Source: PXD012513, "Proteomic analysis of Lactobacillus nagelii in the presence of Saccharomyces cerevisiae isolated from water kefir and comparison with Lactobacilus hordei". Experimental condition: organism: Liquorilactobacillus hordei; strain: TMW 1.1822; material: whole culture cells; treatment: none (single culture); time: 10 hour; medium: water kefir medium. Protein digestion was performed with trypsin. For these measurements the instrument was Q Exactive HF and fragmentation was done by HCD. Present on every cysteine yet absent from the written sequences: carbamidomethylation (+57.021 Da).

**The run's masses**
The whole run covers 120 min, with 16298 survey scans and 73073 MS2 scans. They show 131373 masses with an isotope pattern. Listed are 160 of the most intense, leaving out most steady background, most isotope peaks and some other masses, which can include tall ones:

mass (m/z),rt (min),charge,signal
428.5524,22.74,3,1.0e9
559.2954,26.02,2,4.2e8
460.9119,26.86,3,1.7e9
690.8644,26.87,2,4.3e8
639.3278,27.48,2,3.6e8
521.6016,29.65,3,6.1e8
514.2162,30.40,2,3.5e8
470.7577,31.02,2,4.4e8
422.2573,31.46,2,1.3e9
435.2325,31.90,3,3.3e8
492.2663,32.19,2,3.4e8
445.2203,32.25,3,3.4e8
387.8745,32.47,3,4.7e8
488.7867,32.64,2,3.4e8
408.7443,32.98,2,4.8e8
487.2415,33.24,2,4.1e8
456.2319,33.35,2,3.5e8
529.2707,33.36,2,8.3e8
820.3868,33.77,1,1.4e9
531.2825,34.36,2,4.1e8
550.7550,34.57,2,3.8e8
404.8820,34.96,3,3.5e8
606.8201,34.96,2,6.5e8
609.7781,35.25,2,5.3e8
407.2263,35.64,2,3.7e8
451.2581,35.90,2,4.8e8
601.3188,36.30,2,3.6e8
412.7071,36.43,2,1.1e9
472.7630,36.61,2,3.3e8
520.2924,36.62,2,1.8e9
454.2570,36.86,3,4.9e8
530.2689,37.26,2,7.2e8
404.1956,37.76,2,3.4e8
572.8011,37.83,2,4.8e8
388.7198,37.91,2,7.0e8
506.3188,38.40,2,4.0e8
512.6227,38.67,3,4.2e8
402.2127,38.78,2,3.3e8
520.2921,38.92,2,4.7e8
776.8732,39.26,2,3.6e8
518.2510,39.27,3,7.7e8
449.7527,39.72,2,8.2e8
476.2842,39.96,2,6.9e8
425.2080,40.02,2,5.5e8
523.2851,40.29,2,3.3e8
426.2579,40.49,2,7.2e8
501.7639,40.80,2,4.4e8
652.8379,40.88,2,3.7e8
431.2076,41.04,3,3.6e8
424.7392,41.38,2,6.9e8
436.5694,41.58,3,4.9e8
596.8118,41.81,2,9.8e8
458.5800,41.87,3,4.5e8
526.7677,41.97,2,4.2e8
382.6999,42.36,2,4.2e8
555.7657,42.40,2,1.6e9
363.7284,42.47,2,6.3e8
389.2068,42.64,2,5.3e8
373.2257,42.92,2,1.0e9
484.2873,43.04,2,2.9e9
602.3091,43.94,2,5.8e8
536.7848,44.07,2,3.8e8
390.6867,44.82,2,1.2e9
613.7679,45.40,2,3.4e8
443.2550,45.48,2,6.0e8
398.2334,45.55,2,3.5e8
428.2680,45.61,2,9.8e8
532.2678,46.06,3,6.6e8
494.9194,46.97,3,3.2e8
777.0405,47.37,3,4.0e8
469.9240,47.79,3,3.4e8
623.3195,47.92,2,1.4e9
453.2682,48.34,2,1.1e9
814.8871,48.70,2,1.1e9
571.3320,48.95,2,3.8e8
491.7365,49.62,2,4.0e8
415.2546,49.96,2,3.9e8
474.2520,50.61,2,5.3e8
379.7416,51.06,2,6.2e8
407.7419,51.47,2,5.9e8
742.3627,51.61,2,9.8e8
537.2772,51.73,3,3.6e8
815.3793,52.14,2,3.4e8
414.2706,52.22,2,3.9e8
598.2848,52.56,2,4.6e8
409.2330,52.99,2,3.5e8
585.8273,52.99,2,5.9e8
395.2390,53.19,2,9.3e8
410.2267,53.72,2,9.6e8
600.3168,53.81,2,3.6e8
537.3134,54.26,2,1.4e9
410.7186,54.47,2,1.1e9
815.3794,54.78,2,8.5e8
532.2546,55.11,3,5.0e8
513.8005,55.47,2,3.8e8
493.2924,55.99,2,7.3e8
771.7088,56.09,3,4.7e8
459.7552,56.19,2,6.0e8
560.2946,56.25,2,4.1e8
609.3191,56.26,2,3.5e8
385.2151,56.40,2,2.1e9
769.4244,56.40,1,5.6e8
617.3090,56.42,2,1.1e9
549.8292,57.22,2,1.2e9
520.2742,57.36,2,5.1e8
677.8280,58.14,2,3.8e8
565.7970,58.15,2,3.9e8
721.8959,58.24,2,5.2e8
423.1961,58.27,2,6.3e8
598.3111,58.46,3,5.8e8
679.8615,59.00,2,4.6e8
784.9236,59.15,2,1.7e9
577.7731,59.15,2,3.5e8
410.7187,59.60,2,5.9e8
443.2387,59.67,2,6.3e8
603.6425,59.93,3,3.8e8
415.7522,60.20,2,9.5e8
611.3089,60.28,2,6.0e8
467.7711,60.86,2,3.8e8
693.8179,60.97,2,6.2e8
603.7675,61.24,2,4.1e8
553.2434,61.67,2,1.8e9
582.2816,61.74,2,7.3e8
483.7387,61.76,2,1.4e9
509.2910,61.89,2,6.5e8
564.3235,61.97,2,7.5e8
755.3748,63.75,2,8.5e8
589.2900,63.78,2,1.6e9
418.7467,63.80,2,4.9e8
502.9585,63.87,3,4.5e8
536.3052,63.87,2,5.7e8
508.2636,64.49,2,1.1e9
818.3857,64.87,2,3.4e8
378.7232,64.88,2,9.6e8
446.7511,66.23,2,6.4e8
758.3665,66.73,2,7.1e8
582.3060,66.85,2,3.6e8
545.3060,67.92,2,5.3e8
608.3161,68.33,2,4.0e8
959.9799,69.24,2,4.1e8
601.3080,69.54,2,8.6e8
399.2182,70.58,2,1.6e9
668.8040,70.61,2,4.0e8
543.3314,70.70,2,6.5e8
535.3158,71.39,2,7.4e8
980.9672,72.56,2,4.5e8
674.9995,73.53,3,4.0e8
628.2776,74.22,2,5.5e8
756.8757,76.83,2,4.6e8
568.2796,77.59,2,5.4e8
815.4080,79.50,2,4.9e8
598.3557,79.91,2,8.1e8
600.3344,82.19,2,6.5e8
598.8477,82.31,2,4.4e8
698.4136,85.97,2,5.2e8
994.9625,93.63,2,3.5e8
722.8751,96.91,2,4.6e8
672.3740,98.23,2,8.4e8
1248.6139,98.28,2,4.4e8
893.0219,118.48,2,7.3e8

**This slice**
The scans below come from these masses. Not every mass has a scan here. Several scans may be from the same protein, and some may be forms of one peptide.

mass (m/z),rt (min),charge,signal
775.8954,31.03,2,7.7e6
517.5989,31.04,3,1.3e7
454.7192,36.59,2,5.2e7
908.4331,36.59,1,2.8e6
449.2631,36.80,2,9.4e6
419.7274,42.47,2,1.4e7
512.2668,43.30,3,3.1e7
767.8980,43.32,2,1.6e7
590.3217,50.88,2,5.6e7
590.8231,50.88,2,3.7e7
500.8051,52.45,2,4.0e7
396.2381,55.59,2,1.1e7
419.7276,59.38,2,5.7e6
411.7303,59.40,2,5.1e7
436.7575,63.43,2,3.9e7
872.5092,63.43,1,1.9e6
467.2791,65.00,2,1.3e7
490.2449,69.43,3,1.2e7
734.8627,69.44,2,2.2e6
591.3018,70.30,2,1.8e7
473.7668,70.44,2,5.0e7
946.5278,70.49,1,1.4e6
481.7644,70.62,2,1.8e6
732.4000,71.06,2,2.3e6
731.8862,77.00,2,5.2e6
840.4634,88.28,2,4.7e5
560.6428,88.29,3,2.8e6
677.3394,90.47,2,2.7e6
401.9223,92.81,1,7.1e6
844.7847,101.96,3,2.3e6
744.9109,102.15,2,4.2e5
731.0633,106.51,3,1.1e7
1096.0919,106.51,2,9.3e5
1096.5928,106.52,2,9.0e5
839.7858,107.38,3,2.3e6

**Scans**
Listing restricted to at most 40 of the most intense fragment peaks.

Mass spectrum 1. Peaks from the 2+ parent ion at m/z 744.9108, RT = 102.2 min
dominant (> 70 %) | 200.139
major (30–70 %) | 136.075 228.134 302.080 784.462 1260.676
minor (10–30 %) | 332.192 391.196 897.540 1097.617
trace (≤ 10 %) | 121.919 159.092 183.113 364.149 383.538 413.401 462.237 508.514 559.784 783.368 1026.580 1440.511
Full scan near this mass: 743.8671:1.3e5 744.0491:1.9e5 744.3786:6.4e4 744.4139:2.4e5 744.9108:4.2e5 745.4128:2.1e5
Annotation: no assignments
Hits: no confident match
Some peaks fit a peptide that may have been co-isolated: NIYAELPEIIGGAK [z=2] - b2 228.134, y4 332.192, b3 391.196, b4 462.237, y8 784.462, y9 897.540, y10 1026.580, y11 1097.617, y12 1260.676

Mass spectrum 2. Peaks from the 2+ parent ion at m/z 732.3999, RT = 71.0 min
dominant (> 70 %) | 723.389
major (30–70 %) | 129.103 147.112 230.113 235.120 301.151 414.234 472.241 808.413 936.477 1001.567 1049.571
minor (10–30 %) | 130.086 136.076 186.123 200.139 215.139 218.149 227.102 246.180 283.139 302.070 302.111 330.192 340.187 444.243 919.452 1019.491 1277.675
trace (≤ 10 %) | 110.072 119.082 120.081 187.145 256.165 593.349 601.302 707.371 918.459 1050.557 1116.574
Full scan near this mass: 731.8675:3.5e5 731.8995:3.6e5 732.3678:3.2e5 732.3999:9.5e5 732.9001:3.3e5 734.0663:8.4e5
Annotation:
723.389 parent-NH3++
129.103 y1-H2O
147.112 y1
301.151 b3
936.477 y9
414.234 b4
808.413 y8
230.113 QT internal
186.123 b2
919.452 y9-NH3
1277.675 y12
130.086 y1-NH3
246.180 y2
283.139 b3-H2O
707.371 y7
120.081 immonium F
918.459 y9-H2O
Hits: {"GKDLLQTDAFGAVK at M+1": 0.99}
Source protein: NAD-dependent dehydratase (BSQ49_10775, A0A3S6QRE1, Liquorilactobacillus hordei)

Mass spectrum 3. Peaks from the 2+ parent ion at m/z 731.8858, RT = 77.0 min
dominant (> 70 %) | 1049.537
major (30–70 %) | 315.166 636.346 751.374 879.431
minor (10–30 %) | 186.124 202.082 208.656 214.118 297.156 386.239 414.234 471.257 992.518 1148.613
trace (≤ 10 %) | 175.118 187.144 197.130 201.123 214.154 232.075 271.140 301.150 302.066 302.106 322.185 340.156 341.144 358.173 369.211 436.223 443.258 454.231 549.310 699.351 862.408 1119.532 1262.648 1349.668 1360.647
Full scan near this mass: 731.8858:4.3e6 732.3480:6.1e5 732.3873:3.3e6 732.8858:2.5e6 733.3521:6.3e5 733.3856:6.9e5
Annotation:
879.431 y7
751.374 y6
992.518 y8
471.257 b4
454.231 b4-NH3
862.408 y7-NH3
358.173 KND internal
1349.668 y11
Hits: {"LKNDLQEMESKK": 0.40, "another sequence or form": 0.60}
Source protein: Myosin-1 (MYO1, P08964, Saccharomyces cerevisiae), if the peptide is right

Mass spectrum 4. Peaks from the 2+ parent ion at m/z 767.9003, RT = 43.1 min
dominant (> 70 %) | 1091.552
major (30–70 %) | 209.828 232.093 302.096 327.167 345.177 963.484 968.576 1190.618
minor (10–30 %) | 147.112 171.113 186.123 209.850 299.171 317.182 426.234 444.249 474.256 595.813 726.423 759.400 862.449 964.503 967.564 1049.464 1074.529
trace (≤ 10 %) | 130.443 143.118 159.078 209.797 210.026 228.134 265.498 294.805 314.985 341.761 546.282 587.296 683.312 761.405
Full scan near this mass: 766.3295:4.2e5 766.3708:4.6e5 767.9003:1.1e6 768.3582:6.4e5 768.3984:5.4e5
Annotation:
1091.552 y9
345.177 b4
963.484 y8
1190.618 y10
327.167 b4-H2O
232.093 b3
862.449 y7
317.182 a4
444.249 b5
595.813 y10++
474.256 y4
147.112 y1
1074.529 y9-NH3
426.234 b5-H2O
761.405 y6
546.282 y9++
587.296 y10-NH3++
228.134 VQ internal
Hits: {"SGSIVQTTMRPTEK": 0.99}
Source protein: Elongation factor P (efp, A0A3S6QRH5, Liquorilactobacillus hordei)

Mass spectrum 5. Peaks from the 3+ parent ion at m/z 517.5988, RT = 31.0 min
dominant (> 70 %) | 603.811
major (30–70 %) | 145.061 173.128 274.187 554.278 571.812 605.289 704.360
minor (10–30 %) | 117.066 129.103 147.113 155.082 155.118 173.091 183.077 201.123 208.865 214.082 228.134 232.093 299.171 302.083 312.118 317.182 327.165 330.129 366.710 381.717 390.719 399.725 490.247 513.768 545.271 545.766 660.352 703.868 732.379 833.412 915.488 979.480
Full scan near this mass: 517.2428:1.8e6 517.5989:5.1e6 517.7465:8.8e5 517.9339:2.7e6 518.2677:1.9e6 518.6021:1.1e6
Relative to scan 4, this peptide measures about 15.99 Da heavier. The peaks in common include scan 4's b3 and y1. Moved by the same mass, divided by the ion's charge: scan 4's y8 to 979.480, y9++ to 554.278, y10++ to 603.811.
Annotation:
603.811 y10++
554.278 y9++
173.128 SI-CO internal
145.061 b2
571.812 y10-CH4SO++
232.093 b3
660.352 y11++
117.066 a2
703.868 y12++
545.766 y9-NH3++
545.271 y9-H2O++
201.123 SI internal
979.480 y8
147.113 y1
228.134 VQ internal
490.247 y8++
732.379 y13++
327.165 b4-H2O
214.082 b3-H2O
915.488 y8-CH4SO
129.103 y1-H2O
Hits: {"SGSIVQTTM[+15.9949]RPTEK": 0.99}
Source protein: Elongation factor P (efp, A0A3S6QRH5, Liquorilactobacillus hordei)

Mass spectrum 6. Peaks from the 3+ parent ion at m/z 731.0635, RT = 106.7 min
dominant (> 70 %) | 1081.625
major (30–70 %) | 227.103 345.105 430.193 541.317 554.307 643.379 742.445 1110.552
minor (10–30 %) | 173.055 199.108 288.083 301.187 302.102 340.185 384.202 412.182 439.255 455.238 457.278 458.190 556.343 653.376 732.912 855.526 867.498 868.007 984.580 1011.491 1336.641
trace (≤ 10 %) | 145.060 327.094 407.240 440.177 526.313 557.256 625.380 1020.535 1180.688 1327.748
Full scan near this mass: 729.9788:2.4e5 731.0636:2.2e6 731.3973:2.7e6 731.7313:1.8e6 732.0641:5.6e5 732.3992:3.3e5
Annotation:
1081.625 y11
643.379 y7
742.445 y8
1110.552 b11
227.103 PE internal
541.317 y11++
430.193 a5
345.105 b4
855.526 y9
458.190 b5
457.278 y5
1011.491 b10
868.007 y17++ M+1
340.185 PEI internal
173.055 b2
301.187 y3
288.083 b3
556.343 y6
867.498 y17++
199.108 PE-CO internal
384.202 VHF internal
1336.641 b13
984.580 y10
455.238 AVHF internal
439.255 VPEI internal
732.912 y14++
145.060 a2
1180.688 y12
407.240 VAVH internal
1327.748 y13
440.177 b5-H2O
557.256 b6
327.094 b4-H2O
Hits: {"DGDGIVAVHFVPEIVSVGVGPK": 0.99}
Source protein: Heavy metal-binding domain-containing protein (BSQ49_08030, A0A3Q8CA32, Liquorilactobacillus hordei)

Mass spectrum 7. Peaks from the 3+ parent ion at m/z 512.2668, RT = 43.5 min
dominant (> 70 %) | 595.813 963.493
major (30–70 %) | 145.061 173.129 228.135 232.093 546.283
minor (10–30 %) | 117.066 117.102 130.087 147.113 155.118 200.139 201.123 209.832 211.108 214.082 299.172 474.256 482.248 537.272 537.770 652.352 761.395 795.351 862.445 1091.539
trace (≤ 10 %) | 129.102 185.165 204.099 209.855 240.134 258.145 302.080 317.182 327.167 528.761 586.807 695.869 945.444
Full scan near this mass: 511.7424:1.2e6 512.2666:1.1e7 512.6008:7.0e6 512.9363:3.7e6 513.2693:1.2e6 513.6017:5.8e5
Same neutral mass as scan 4, in a different charge state and at about the same time. Recurring here: scan 4's y1, y4, y6, y7, y8, y9, y9++ and y10++.
Annotation:
595.813 y10++
963.493 y8
173.129 SI-CO internal
145.061 b2
546.283 y9++
232.093 b3
228.135 VQ internal
200.139 VQ-CO internal
537.770 y9-NH3++
117.066 a2
537.272 y9-H2O++
862.445 y7
147.113 y1
1091.539 y9
652.352 y11++
214.082 b3-H2O
482.248 y8++
201.123 SI internal
130.087 y1-NH3
761.395 y6
474.256 y4
586.807 y10-H2O++
695.869 y12++
258.145 y2-H2O
327.167 b4-H2O
129.102 y1-H2O
204.099 a3
Hits: {"SGSIVQTTMRPTEK": 0.99}
Source protein: Elongation factor P (efp, A0A3S6QRH5, Liquorilactobacillus hordei)

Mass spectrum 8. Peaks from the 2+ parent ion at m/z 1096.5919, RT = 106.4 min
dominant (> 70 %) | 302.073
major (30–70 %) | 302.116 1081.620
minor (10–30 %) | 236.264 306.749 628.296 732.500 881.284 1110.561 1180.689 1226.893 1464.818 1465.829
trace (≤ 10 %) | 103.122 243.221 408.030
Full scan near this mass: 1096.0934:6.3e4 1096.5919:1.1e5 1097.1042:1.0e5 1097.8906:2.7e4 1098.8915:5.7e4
Annotation:
1081.620 y11
1465.829 y14 M+1
1464.818 y14
628.296 b7
1180.689 y12
1110.561 b11
Hits: {"DGDGIVAVHFVPEIVSVGVGPK at M+1": 0.60, "another sequence or form": 0.40}
Source protein: Heavy metal-binding domain-containing protein (BSQ49_08030, A0A3Q8CA32, Liquorilactobacillus hordei), if the peptide is right

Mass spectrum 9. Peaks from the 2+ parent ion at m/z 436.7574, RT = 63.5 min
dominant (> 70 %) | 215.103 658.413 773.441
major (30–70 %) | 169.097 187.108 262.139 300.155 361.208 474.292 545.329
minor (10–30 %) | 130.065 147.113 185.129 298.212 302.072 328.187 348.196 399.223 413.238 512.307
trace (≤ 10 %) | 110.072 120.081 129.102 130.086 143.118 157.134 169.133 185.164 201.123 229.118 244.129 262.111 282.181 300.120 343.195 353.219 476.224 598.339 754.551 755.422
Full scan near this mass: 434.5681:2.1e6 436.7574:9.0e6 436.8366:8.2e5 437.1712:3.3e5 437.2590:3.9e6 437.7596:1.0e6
Annotation:
658.413 y6
773.441 y7
215.103 b2
545.329 y5
361.208 y3
187.108 a2
262.139 y2
474.292 y4
300.155 DLA internal
328.187 b3
298.212 LAI internal
147.113 y1
185.129 LA internal
413.238 DLAI internal
399.223 b4
512.307 b5
129.102 y1-H2O
201.123 DL-CO internal
157.134 LA-CO internal
229.118 DL internal
130.086 y1-NH3
244.129 y2-H2O
755.422 y7-H2O
343.195 y3-H2O
Hits: {"VDLAIVDK": 0.99}
Source protein: Elongation factor P (efp, A0A3S6QRH5, Liquorilactobacillus hordei)

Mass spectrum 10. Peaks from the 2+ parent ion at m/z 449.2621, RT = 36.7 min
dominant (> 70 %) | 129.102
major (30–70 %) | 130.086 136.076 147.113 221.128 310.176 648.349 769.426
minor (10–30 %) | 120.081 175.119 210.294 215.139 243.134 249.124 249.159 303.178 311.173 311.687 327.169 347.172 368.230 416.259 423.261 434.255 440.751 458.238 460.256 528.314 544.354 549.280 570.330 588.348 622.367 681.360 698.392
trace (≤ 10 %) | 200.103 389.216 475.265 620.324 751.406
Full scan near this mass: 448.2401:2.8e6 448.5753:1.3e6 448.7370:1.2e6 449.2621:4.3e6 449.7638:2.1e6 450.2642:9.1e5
Annotation:
129.102 y1-H2O
136.076 immonium Y
769.426 y6
147.113 y1
310.176 y2
130.086 y1-NH3
440.751 parent-NH3++
347.172 AQF internal
120.081 immonium F
698.392 y5
588.348 b5
570.330 y4
458.238 b4-NH3
460.256 AQFL internal
311.173 b3-NH3
681.360 y5-NH3
423.261 y3
200.103 AQ internal
475.265 b4
751.406 b6
389.216 QFL internal
Hits: {"KAQFLYK": 0.99}
Source protein: Elongation factor P (efp, A0A3S6QRH5, Liquorilactobacillus hordei)

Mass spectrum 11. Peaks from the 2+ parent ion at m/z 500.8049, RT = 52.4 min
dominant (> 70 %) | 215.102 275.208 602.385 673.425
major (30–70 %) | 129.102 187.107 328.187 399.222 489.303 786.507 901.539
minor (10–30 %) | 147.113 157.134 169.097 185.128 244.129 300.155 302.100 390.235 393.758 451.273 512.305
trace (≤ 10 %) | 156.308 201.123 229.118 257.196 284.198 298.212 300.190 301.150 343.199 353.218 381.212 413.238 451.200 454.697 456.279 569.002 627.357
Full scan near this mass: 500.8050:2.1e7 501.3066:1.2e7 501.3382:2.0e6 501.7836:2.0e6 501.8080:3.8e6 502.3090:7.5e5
Relative to scan 9, this peptide measures about 128.09 Da heavier. The peaks in common include that scan's b2, b3, b4, b5 and y1. Moved by the same mass: scan 9's y2 to 390.235 (y3 here), y3 to 489.303 (y4 here), y4 to 602.385 (y5 here), y5 to 673.425 (y6 here), y6 to 786.507 (y7 here).
Annotation:
673.425 y6
275.208 y2
215.102 b2
602.385 y5
786.507 y7
901.539 y8
328.187 b3
489.303 y4
187.107 a2
129.102 y1-H2O
399.222 b4
185.128 LA internal
390.235 y3
393.758 y7++
300.155 DLA internal
512.305 b5
451.273 y8++
244.129 DK internal
157.134 LA-CO internal
147.113 y1
257.196 y2-H2O
201.123 DL-CO internal
229.118 DL internal
413.238 DLAI internal
381.212 b4-H2O
284.198 AIV internal
456.279 IVDK internal
343.199 VDK internal
300.190 a3
298.212 LAI internal
Hits: {"VDLAIVDKK": 0.99}
Source protein: Elongation factor P (efp, A0A3S6QRH5, Liquorilactobacillus hordei)

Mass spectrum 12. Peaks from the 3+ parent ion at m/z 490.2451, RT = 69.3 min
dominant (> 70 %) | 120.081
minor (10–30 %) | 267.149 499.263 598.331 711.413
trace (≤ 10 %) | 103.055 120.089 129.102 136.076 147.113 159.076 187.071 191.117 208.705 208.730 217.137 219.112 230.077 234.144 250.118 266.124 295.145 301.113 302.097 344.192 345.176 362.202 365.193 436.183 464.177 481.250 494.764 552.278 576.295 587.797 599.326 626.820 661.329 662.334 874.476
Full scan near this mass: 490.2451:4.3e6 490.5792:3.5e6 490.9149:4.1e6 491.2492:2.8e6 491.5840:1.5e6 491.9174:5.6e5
Annotation:
120.081 immonium F
267.149 a2
499.263 y4
711.413 y6
598.331 y5
136.076 immonium Y
587.797 y10++
191.117 FA-CO internal
301.113 ADN internal
219.112 FA internal
362.202 y3
266.124 HQ internal
661.329 y11++
295.145 b2
230.077 DN internal
234.144 y2
345.176 y3-NH3
874.476 y7
494.764 y8++
365.193 VHQ internal
147.113 y1
552.278 y9++
464.177 ADNY internal
187.071 AD internal
129.102 y1-H2O
159.076 AD-CO internal
481.250 y4-H2O
344.192 y3-H2O
Hits: {"FFADNYLVHQSK": 0.99}
Source protein: NAD-dependent dehydratase (BSQ49_10775, A0A3S6QRE1, Liquorilactobacillus hordei)

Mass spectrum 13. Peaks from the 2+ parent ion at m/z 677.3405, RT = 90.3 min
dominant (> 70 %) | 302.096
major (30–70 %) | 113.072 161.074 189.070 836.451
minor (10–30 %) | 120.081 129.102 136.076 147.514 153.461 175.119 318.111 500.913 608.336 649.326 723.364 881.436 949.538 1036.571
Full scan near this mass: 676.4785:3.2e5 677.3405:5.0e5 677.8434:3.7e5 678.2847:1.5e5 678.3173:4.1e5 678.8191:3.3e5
Annotation:
836.451 y7
161.074 a2
189.070 b2
1036.571 y9
723.364 y6
949.538 y8
129.102 y1-H2O
136.076 immonium Y
608.336 y5
318.111 b3
Hits: {"GMESLLDYNIAK": 0.99}
Source protein: NAD-dependent dehydratase (BSQ49_10775, A0A3S6QRE1, Liquorilactobacillus hordei)

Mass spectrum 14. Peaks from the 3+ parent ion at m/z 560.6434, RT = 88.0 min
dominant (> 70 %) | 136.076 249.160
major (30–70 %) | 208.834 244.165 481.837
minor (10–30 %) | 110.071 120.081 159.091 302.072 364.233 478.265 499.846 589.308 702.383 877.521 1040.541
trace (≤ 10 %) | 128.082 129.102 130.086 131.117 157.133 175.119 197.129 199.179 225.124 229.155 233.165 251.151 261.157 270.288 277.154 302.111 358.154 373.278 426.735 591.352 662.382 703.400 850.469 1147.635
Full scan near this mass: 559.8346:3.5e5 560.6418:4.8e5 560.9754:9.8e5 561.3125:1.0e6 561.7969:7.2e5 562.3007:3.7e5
Annotation:
136.076 immonium Y
249.160 a2
244.165 y2
120.081 immonium F
589.308 y11++
702.383 y13++
110.071 immonium H
478.265 y4
364.233 ILH internal
1040.541 y10
129.102 y1-H2O
277.154 b2
662.382 y6
591.352 y5
251.151 LH internal
358.154 HGY internal
130.086 y1-NH3
Hits: {"YIILHGYGTAISFPK": 0.99}
Source protein: Heavy metal-binding domain-containing protein (BSQ49_08030, A0A3Q8CA32, Liquorilactobacillus hordei)

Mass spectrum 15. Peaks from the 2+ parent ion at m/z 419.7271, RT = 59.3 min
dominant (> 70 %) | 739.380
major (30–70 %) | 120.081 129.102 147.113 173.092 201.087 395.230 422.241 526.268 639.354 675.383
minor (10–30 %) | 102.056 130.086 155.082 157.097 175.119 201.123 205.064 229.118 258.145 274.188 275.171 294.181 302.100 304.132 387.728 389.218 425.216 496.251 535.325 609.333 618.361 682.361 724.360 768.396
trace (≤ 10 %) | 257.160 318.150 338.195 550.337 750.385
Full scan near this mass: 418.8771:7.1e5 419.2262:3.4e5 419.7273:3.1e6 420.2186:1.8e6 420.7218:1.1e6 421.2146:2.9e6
Annotation:
739.380 y6
675.383 y6-CH4SO
129.102 a2
422.241 y3
120.081 immonium F
147.113 y1
535.325 y4
682.361 y5
304.132 b3
157.097 b2
387.728 parent-CH4SO++
258.145 y2-NH3
130.086 y1-NH3
275.171 y2
389.218 IFQ internal
618.361 y5-CH4SO
318.150 GM[+15.9949]I internal
257.160 y2-H2O
Hits: {"VGM[+15.9949]IFQK": 0.99}
Source protein: Elongation factor P (efp, A0A3S6QRH5, Liquorilactobacillus hordei)
Likely interfering peptide: LDLASYR [z=2] - y1 175.119, b2 229.118, y3 425.216, y4 496.251, y5 609.333, y6 724.360

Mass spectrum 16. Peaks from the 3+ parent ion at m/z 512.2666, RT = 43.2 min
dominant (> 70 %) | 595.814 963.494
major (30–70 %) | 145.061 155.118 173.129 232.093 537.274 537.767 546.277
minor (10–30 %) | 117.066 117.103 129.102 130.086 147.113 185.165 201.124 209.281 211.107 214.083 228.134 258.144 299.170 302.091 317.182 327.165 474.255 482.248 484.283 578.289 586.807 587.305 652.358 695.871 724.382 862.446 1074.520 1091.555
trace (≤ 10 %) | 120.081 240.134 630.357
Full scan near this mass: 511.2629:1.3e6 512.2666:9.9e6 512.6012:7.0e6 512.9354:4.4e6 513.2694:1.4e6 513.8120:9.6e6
The same precursor as scan 7 and at about the same time. Shared peaks include scan 7's y7, y8, y8++, y9, y9++, y10++, y11++ and y12++.
Annotation:
595.814 y10++
963.494 y8
145.061 b2
173.129 SI-CO internal
546.277 y9++
537.767 y9-NH3++
232.093 b3
537.274 y9-H2O++
117.066 a2
228.134 VQ internal
1091.555 y9
201.124 SI internal
482.248 y8++
862.446 y7
695.871 y12++
652.358 y11++
147.113 y1
129.102 y1-H2O
327.165 b4-H2O
130.086 y1-NH3
587.305 y10-NH3++
214.083 b3-H2O
724.382 y13++
474.255 y4
258.144 y2-H2O
586.807 y10-H2O++
1074.520 y9-NH3
630.357 y5
Hits: {"SGSIVQTTMRPTEK": 0.99}
Source protein: Elongation factor P (efp, A0A3S6QRH5, Liquorilactobacillus hordei)

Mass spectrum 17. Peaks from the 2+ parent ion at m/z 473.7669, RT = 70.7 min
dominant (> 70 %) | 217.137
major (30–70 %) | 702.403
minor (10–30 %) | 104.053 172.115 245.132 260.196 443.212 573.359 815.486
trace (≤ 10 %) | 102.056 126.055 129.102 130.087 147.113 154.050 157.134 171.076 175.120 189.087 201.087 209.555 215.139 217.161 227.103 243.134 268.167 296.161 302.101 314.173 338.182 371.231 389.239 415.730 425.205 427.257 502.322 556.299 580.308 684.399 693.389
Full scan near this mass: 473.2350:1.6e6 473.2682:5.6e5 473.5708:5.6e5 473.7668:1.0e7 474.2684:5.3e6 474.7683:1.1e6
Annotation:
217.137 a2
702.403 y6
104.053 immonium M
260.196 y2
815.486 y7
245.132 b2
573.359 y5
443.212 EAIE internal
243.134 IE internal
314.173 IEA internal
389.239 y3
129.102 y1-H2O
371.231 y3-H2O
147.113 y1
502.322 y4
215.139 IE-CO internal
296.161 IEA-H2O internal
201.087 EA internal
130.087 y1-NH3
102.056 immonium E
427.257 IEAI internal
Hits: {"MIEAIELK": 0.99}
Source protein: Elongation factor P (efp, A0A3S6QRH5, Liquorilactobacillus hordei)

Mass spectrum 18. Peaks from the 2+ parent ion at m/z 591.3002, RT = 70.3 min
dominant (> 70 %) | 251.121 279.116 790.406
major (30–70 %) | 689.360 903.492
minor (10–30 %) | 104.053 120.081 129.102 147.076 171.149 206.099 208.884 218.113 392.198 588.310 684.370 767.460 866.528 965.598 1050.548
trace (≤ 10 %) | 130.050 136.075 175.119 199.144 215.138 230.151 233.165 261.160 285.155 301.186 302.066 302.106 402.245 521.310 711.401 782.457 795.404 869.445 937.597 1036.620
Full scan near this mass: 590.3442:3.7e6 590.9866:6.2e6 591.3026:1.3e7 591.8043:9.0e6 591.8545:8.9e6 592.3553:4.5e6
Annotation:
251.121 a2
790.406 y7
279.116 b2
903.492 y8
689.360 y6
588.310 y5
104.053 immonium M
392.198 b3
120.081 immonium F
1050.548 y9
215.138 LT internal
233.165 FL-CO internal
402.245 y3
261.160 FL internal
175.119 y1
Hits: {"MFLTTGEINR": 0.99}
Source protein: Heavy metal-binding domain-containing protein (BSQ49_08030, A0A3Q8CA32, Liquorilactobacillus hordei)

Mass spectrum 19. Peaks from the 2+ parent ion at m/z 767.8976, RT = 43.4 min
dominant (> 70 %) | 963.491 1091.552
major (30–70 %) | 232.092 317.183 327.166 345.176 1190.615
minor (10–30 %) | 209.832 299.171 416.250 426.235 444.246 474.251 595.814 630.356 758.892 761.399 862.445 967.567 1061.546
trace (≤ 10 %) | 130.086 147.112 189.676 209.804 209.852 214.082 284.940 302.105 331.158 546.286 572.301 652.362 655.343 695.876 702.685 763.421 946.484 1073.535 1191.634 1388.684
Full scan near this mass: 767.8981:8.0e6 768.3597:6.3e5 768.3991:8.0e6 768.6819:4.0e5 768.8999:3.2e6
The same neutral mass as scan 7, in a different charge state and at about the same time. Shared peaks include scan 7's y6, y7, y8, y9, y9++, y10++, y11++ and y12++.
Annotation:
1091.552 y9
963.491 y8
327.166 b4-H2O
345.176 b4
1190.615 y10
317.183 a4
232.092 b3
595.814 y10++
474.251 y4
444.246 b5
862.445 y7
758.892 parent-H2O++
1061.546 b10
416.250 a5
426.235 b5-H2O
630.356 y5
761.399 y6
214.082 b3-H2O
1073.535 y9-H2O
147.112 y1
1388.684 b13
130.086 y1-NH3
546.286 y9++
695.876 y12++
655.343 b7-H2O
572.301 b6
652.362 y11++
946.484 y8-NH3
Hits: {"SGSIVQTTMRPTEK": 0.99}
Source protein: Elongation factor P (efp, A0A3S6QRH5, Liquorilactobacillus hordei)

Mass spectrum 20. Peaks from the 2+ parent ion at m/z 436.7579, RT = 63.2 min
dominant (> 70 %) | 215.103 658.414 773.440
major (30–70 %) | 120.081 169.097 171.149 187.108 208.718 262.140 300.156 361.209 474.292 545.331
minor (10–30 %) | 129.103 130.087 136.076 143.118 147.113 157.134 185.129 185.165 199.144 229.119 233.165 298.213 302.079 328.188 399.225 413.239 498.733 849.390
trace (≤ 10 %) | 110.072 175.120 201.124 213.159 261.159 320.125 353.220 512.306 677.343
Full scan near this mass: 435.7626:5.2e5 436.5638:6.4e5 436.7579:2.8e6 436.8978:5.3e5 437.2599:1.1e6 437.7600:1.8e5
Same precursor as scan 9 and at about the same time. Recurring here: scan 9's b5, y1, y2, y3, y4, y5, y6 and y7.
Annotation:
658.414 y6
773.440 y7
215.103 b2
361.209 y3
187.108 a2
545.331 y5
262.140 y2
474.292 y4
300.156 DLA internal
413.239 DLAI internal
328.188 b3
147.113 y1
399.225 b4
129.103 y1-H2O
185.129 LA internal
298.213 LAI internal
157.134 LA-CO internal
229.119 DL internal
130.087 y1-NH3
185.165 IV-CO internal
512.306 b5
213.159 IV internal
201.124 DL-CO internal
Hits: {"VDLAIVDK": 0.99}
Source protein: Elongation factor P (efp, A0A3S6QRH5, Liquorilactobacillus hordei)

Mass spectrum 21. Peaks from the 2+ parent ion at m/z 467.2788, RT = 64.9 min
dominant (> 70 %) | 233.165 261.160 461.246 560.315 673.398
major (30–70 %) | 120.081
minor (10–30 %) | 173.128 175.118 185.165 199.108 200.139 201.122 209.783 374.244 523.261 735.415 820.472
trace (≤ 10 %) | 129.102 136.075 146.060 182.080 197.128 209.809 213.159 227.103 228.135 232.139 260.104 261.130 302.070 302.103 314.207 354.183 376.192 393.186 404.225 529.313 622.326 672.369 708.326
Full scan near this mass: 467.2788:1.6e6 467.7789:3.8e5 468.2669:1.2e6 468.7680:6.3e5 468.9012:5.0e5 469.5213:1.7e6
Annotation:
261.160 b2
560.315 y6
233.165 a2
673.398 y7
461.246 y5
120.081 immonium F
185.165 IV-CO internal
820.472 y8
175.118 y1
374.244 b3
213.159 IV internal
404.225 y4
232.139 y2
228.135 VGA internal
Hits: {"IFIVGATGR": 0.99}
Source protein: NAD-dependent dehydratase (BSQ49_10775, A0A3S6QRE1, Liquorilactobacillus hordei)

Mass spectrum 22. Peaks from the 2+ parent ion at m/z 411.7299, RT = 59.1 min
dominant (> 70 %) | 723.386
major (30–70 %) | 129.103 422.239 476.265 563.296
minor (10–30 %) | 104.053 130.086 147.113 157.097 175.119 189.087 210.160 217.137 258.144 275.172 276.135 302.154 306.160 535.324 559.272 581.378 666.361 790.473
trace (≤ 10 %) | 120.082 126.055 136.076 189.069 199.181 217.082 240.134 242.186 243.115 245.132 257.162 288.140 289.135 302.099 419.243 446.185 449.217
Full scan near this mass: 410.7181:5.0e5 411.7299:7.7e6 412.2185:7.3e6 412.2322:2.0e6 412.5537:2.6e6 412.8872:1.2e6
Relative to scan 15, the neutral mass is about 15.99 Da lighter. Recurring here: that scan's b2, y1, y2, y3 and y4. Shifted by that mass: that scan's b3 to 288.140, y5 to 666.361, y6 to 723.386.
Annotation:
723.386 y6
422.239 y3
129.103 a2
104.053 immonium M
535.324 y4
157.097 b2
666.361 y5
302.154 GMI internal
258.144 y2-NH3
275.172 y2
276.135 FQ internal
147.113 y1
217.137 MI-CO internal
130.086 y1-NH3
257.162 y2-H2O
288.140 b3
120.082 immonium F
245.132 MI internal
189.069 GM internal
Hits: {"VGMIFQK": 0.99}
Source protein: Elongation factor P (efp, A0A3S6QRH5, Liquorilactobacillus hordei)
Likely interfering peptide: IKDSDLSGIMR [z=3] - y1 175.119, b2 242.186, y2 306.160, y3 419.243, y4 476.265, b5 559.272, y5 563.296

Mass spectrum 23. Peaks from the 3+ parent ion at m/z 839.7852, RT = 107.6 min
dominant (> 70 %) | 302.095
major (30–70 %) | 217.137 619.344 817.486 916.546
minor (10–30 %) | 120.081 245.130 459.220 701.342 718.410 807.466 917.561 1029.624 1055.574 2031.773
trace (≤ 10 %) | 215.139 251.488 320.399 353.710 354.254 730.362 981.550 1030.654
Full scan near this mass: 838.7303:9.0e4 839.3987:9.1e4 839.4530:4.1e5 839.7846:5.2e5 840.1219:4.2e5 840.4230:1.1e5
Annotation:
619.344 y5
916.546 y8
817.486 y7
1029.624 y9
718.410 y6
459.220 b6
120.081 immonium F
Hits: {"GATAASGGKPATMDTGLIVVVPDFIK at M+1": 0.60, "another sequence or form": 0.40}
Source protein: Elongation factor P (efp, A0A3S6QRH5, Liquorilactobacillus hordei), if the peptide is right

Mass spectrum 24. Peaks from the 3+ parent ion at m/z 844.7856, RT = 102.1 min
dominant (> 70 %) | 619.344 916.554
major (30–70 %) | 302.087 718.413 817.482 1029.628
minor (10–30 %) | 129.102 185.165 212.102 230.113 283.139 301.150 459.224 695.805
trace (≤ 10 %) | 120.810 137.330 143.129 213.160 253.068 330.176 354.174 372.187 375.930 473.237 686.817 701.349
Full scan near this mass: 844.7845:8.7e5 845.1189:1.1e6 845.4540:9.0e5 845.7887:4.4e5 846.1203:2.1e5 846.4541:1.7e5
Annotation:
619.344 y5
916.554 y8
817.482 y7
718.413 y6
1029.628 y9
283.139 b4-H2O
129.102 y1-H2O
185.165 IV-CO internal
301.150 b4
230.113 b3
212.102 b3-H2O
459.224 b6
372.187 b5
473.237 PDFI internal
213.160 IV internal
701.349 b9
686.817 b16-H2O++
330.176 SGGK internal
354.174 b5-H2O
Hits: {"GATAASGGKPATM[+15.9949]DTGLIVVVPDFIK": 0.90}
Source protein: Elongation factor P (efp, A0A3S6QRH5, Liquorilactobacillus hordei)

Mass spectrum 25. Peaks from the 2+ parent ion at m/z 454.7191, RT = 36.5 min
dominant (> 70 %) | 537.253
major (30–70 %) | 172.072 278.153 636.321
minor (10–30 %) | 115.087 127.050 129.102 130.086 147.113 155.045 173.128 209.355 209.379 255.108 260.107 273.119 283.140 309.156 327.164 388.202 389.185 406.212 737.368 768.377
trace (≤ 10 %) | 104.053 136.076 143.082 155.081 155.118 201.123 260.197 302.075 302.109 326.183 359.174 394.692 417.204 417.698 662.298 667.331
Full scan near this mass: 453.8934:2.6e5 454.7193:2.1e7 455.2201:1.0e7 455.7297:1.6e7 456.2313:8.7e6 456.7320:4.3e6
Annotation:
537.253 y4
636.321 y5
278.153 y2
172.072 b2
260.107 MQ internal
737.368 y6
255.108 b3-H2O
155.045 b2-NH3
147.113 y1
406.212 y3
389.185 y3-NH3
129.102 y1-H2O
173.128 TV-CO internal
273.119 b3
130.086 y1-NH3
388.202 y3-H2O
359.174 VMQ internal
104.053 immonium M
417.204 y7-H2O++
201.123 TV internal
417.698 y7-NH3++
Hits: {"GNTVMQMK": 0.99}
Source protein: Elongation factor P (efp, A0A3S6QRH5, Liquorilactobacillus hordei)

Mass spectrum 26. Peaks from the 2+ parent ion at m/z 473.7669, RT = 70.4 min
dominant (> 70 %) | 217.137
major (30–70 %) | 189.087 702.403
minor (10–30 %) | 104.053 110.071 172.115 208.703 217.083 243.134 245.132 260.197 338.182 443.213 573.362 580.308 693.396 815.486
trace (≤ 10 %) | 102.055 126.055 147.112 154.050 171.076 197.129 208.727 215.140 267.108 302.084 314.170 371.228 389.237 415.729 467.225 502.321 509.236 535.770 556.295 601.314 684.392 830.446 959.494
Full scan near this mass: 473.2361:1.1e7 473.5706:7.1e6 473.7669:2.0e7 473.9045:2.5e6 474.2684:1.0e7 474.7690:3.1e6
The same precursor as scan 17 and at about the same time. Recurring here: scan 17's b2, y1, y2, y3, y4, y5, y6 and y7.
Annotation:
217.137 a2
702.403 y6
104.053 immonium M
815.486 y7
260.197 y2
573.362 y5
245.132 b2
243.134 IE internal
443.213 EAIE internal
314.170 IEA internal
389.237 y3
215.140 IE-CO internal
147.112 y1
684.392 y6-H2O
371.228 y3-H2O
102.055 immonium E
502.321 y4
Hits: {"MIEAIELK": 0.99}
Source protein: Elongation factor P (efp, A0A3S6QRH5, Liquorilactobacillus hordei)
Likely interfering peptide: SELEEHILEYR [z=3] - b2 217.083, y2 338.182, y3 467.225, y4 580.308, y5 693.396, y6 830.446, y7 959.494

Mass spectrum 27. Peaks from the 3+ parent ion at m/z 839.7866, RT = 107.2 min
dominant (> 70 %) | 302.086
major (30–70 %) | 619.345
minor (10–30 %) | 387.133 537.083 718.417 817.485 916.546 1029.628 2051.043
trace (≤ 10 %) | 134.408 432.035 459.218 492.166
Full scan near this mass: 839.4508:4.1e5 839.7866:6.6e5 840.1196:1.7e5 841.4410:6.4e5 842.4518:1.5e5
Annotation:
619.345 y5
916.546 y8
718.417 y6
817.485 y7
1029.628 y9
459.218 b6
Hits: {"GATAASGGKPATMDTGLIVVVPDFIK at M+1": 0.60, "another sequence or form": 0.40}
Source protein: Elongation factor P (efp, A0A3S6QRH5, Liquorilactobacillus hordei), if the peptide is right

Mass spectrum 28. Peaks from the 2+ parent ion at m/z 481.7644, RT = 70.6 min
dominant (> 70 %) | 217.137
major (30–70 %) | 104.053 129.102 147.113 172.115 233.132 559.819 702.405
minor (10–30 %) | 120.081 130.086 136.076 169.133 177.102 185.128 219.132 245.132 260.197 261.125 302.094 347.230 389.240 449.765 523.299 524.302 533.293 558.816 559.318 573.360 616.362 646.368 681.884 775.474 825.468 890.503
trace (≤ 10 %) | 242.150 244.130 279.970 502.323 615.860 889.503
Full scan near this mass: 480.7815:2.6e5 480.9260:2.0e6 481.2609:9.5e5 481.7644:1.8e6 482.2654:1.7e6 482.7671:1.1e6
Against scan 17, this peptide measures about 16.00 Da heavier. Shared peaks include scan 17's y1, y2, y3, y4, y5 and y6. Moved by the same mass: scan 17's b2 to 261.125.
Annotation:
233.132 a2
129.102 y1-H2O
147.113 y1
104.053 immonium M
702.405 y6
130.086 y1-NH3
260.197 y2
449.765 parent-CH4SO++
573.360 y5
261.125 b2
389.240 y3
502.323 y4
Hits: {"M[+15.9949]IEAIELK": 0.99}
Source protein: Elongation factor P (efp, A0A3S6QRH5, Liquorilactobacillus hordei)

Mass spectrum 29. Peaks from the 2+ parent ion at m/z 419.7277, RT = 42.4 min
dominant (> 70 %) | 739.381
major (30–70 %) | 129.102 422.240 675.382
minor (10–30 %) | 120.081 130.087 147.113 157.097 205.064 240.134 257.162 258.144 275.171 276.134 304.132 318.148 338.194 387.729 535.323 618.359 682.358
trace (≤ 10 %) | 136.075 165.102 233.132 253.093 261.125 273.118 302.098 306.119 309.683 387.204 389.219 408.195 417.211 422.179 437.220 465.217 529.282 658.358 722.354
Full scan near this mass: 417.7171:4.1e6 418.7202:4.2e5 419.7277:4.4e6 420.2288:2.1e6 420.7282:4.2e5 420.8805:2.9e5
The same precursor as scan 15, but 17 min earlier. Recurring here: that scan's b2, b3, y1, y2, y3, y4, y5 and y6.
Annotation:
739.381 y6
675.382 y6-CH4SO
129.102 a2
422.240 y3
535.323 y4
157.097 b2
304.132 b3
147.113 y1
682.358 y5
258.144 y2-NH3
120.081 immonium F
275.171 y2
387.729 parent-CH4SO++
130.087 y1-NH3
318.148 GM[+15.9949]I internal
205.064 GM[+15.9949] internal
618.359 y5-CH4SO
257.162 y2-H2O
276.134 a3
240.134 b3-CH4SO
465.217 GM[+15.9949]IF internal
389.219 a4
261.125 M[+15.9949]I internal
722.354 y6-NH3
417.211 b4
233.132 M[+15.9949]I-CO internal
408.195 M[+15.9949]IF internal
Hits: {"VGM[+15.9949]IFQK": 0.99}
Source protein: Elongation factor P (efp, A0A3S6QRH5, Liquorilactobacillus hordei)

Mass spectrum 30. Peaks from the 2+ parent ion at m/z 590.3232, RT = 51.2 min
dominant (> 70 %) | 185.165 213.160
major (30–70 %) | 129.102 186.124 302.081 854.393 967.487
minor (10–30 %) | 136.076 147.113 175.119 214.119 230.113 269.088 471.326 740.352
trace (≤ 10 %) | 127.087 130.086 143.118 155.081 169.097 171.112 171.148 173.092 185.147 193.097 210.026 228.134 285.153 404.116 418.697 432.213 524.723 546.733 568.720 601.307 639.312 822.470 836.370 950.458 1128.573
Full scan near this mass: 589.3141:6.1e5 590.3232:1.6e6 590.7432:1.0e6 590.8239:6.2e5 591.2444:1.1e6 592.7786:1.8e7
Annotation:
185.165 a2
213.160 b2
967.487 y9
129.102 y1-H2O
854.393 y8
136.076 immonium Y
147.113 y1
740.352 y7
639.312 y6
130.086 y1-NH3
228.134 IN internal
950.458 y9-NH3
418.697 y8-H2O++
Hits: {"LVINTGNGTYK": 0.90}
Source protein: Elongation factor P (efp, A0A3S6QRH5, Liquorilactobacillus hordei)

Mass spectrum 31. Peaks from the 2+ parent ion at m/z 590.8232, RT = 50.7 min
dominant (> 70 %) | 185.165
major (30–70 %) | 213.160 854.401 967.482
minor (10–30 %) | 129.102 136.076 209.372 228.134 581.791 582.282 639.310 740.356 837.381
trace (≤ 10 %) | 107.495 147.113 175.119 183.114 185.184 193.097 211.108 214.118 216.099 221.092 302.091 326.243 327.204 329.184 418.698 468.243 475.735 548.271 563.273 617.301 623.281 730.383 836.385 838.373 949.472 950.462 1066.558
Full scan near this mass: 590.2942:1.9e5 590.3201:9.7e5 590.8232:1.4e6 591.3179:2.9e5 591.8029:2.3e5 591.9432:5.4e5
Annotation:
185.165 a2
213.160 b2
967.482 y9
854.401 y8
740.356 y7
582.282 y5
639.310 y6
228.134 IN internal
837.381 y8-NH3
129.102 y1-H2O
136.076 immonium Y
950.462 y9-NH3
147.113 y1
475.735 y9-NH3++
836.385 y8-H2O
1066.558 y10
468.243 y4
326.243 b3
216.099 NT internal
949.472 y9-H2O
329.184 INT internal
418.698 y8-H2O++
327.204 VIN internal
Hits: {"LVINTGNGTYK at M+1": 0.99}
Source protein: Elongation factor P (efp, A0A3S6QRH5, Liquorilactobacillus hordei)

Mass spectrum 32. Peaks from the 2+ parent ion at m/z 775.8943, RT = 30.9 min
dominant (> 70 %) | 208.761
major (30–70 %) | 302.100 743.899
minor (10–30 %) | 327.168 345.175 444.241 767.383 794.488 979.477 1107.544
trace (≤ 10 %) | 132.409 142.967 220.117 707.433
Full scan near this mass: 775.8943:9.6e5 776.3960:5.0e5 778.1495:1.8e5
Against scan 4, the neutral mass is about 15.99 Da heavier. Shared peaks include scan 4's b4 and b5. Moved by the same mass: that scan's y8 to 979.477, y9 to 1107.544.
Annotation:
743.899 parent-CH4SO++
1107.544 y9
345.175 b4
979.477 y8
767.383 parent-NH3++
327.168 b4-H2O
444.241 b5
Hits: {"SGSIVQTTM[+15.9949]RPTEK": 0.60, "another sequence or form": 0.40}
Source protein: Elongation factor P (efp, A0A3S6QRH5, Liquorilactobacillus hordei), if the peptide is right

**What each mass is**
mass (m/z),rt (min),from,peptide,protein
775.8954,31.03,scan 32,SGSIVQTTM[+15.9949]RPTEK (uncertain),"efp, if the peptide is right"
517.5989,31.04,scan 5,SGSIVQTTM[+15.9949]RPTEK,efp
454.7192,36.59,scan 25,GNTVMQMK,efp
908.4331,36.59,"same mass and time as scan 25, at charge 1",GNTVMQMK,efp
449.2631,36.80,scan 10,KAQFLYK,efp
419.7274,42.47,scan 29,VGM[+15.9949]IFQK,efp
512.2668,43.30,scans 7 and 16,SGSIVQTTMRPTEK,efp
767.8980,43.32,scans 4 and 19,SGSIVQTTMRPTEK,efp
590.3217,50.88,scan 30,LVINTGNGTYK,efp
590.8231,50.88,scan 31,LVINTGNGTYK at M+1,efp
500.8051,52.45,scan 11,VDLAIVDKK,efp
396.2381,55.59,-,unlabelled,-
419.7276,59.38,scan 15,VGM[+15.9949]IFQK,efp
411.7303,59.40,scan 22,VGMIFQK,efp
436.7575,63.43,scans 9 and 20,VDLAIVDK,efp
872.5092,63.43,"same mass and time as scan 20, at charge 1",VDLAIVDK,efp
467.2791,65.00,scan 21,IFIVGATGR,NAD-dependent dehydratase (A0A3S6QRE1)
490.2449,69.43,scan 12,FFADNYLVHQSK,NAD-dependent dehydratase (A0A3S6QRE1)
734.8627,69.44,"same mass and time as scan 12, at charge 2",FFADNYLVHQSK,NAD-dependent dehydratase (A0A3S6QRE1)
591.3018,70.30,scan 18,MFLTTGEINR,Heavy metal-binding domain-containing protein (A0A3Q8CA32)
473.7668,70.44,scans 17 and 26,MIEAIELK,efp
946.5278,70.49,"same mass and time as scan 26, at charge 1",MIEAIELK,efp
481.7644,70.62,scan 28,M[+15.9949]IEAIELK,efp
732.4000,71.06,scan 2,GKDLLQTDAFGAVK at M+1,NAD-dependent dehydratase (A0A3S6QRE1)
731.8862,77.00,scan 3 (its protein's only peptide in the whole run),LKNDLQEMESKK (only a guess),"MYO1, if the peptide is right (rests on one peptide)"
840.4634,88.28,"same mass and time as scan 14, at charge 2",YIILHGYGTAISFPK,Heavy metal-binding domain-containing protein (A0A3Q8CA32)
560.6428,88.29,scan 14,YIILHGYGTAISFPK,Heavy metal-binding domain-containing protein (A0A3Q8CA32)
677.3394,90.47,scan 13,GMESLLDYNIAK,NAD-dependent dehydratase (A0A3S6QRE1)
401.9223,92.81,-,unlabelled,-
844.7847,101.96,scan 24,GATAASGGKPATM[+15.9949]DTGLIVVVPDFIK,efp
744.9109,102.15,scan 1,unlabelled,-
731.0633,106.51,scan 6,DGDGIVAVHFVPEIVSVGVGPK,Heavy metal-binding domain-containing protein (A0A3Q8CA32)
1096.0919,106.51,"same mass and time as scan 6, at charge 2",DGDGIVAVHFVPEIVSVGVGPK,Heavy metal-binding domain-containing protein (A0A3Q8CA32)
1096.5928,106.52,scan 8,DGDGIVAVHFVPEIVSVGVGPK at M+1 (uncertain),"Heavy metal-binding domain-containing protein (A0A3Q8CA32), if the peptide is right"
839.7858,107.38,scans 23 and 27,GATAASGGKPATMDTGLIVVVPDFIK at M+1 (uncertain),"efp, if the peptide is right"

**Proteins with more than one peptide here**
- Scans 2, 12, 13 and 21: 4 peptides of NAD-dependent dehydratase (BSQ49_10775, A0A3S6QRE1, Liquorilactobacillus hordei). These scans cover residues 3-11, 75-88 and 119-142 of its 211 residues.
- Scans 4, 5, 7, 9, 10, 11, 15, 16, 17, 19, 20, 22, 24, 25, 26, 28, 29, 30 and 31: 9 peptides of Elongation factor P (efp, A0A3S6QRH5, Liquorilactobacillus hordei). These scans cover residues 1-15, 33-40, 46-75, 142-167 and 172-182 of its 185 residues. Scans 23, 27 and 32 may belong here too.
- Scans 6, 14 and 18: 3 peptides of Heavy metal-binding domain-containing protein (BSQ49_08030, A0A3Q8CA32, Liquorilactobacillus hordei). These scans cover residues 1-10 and 56-92 of its 93 residues. Scan 8 may belong here too.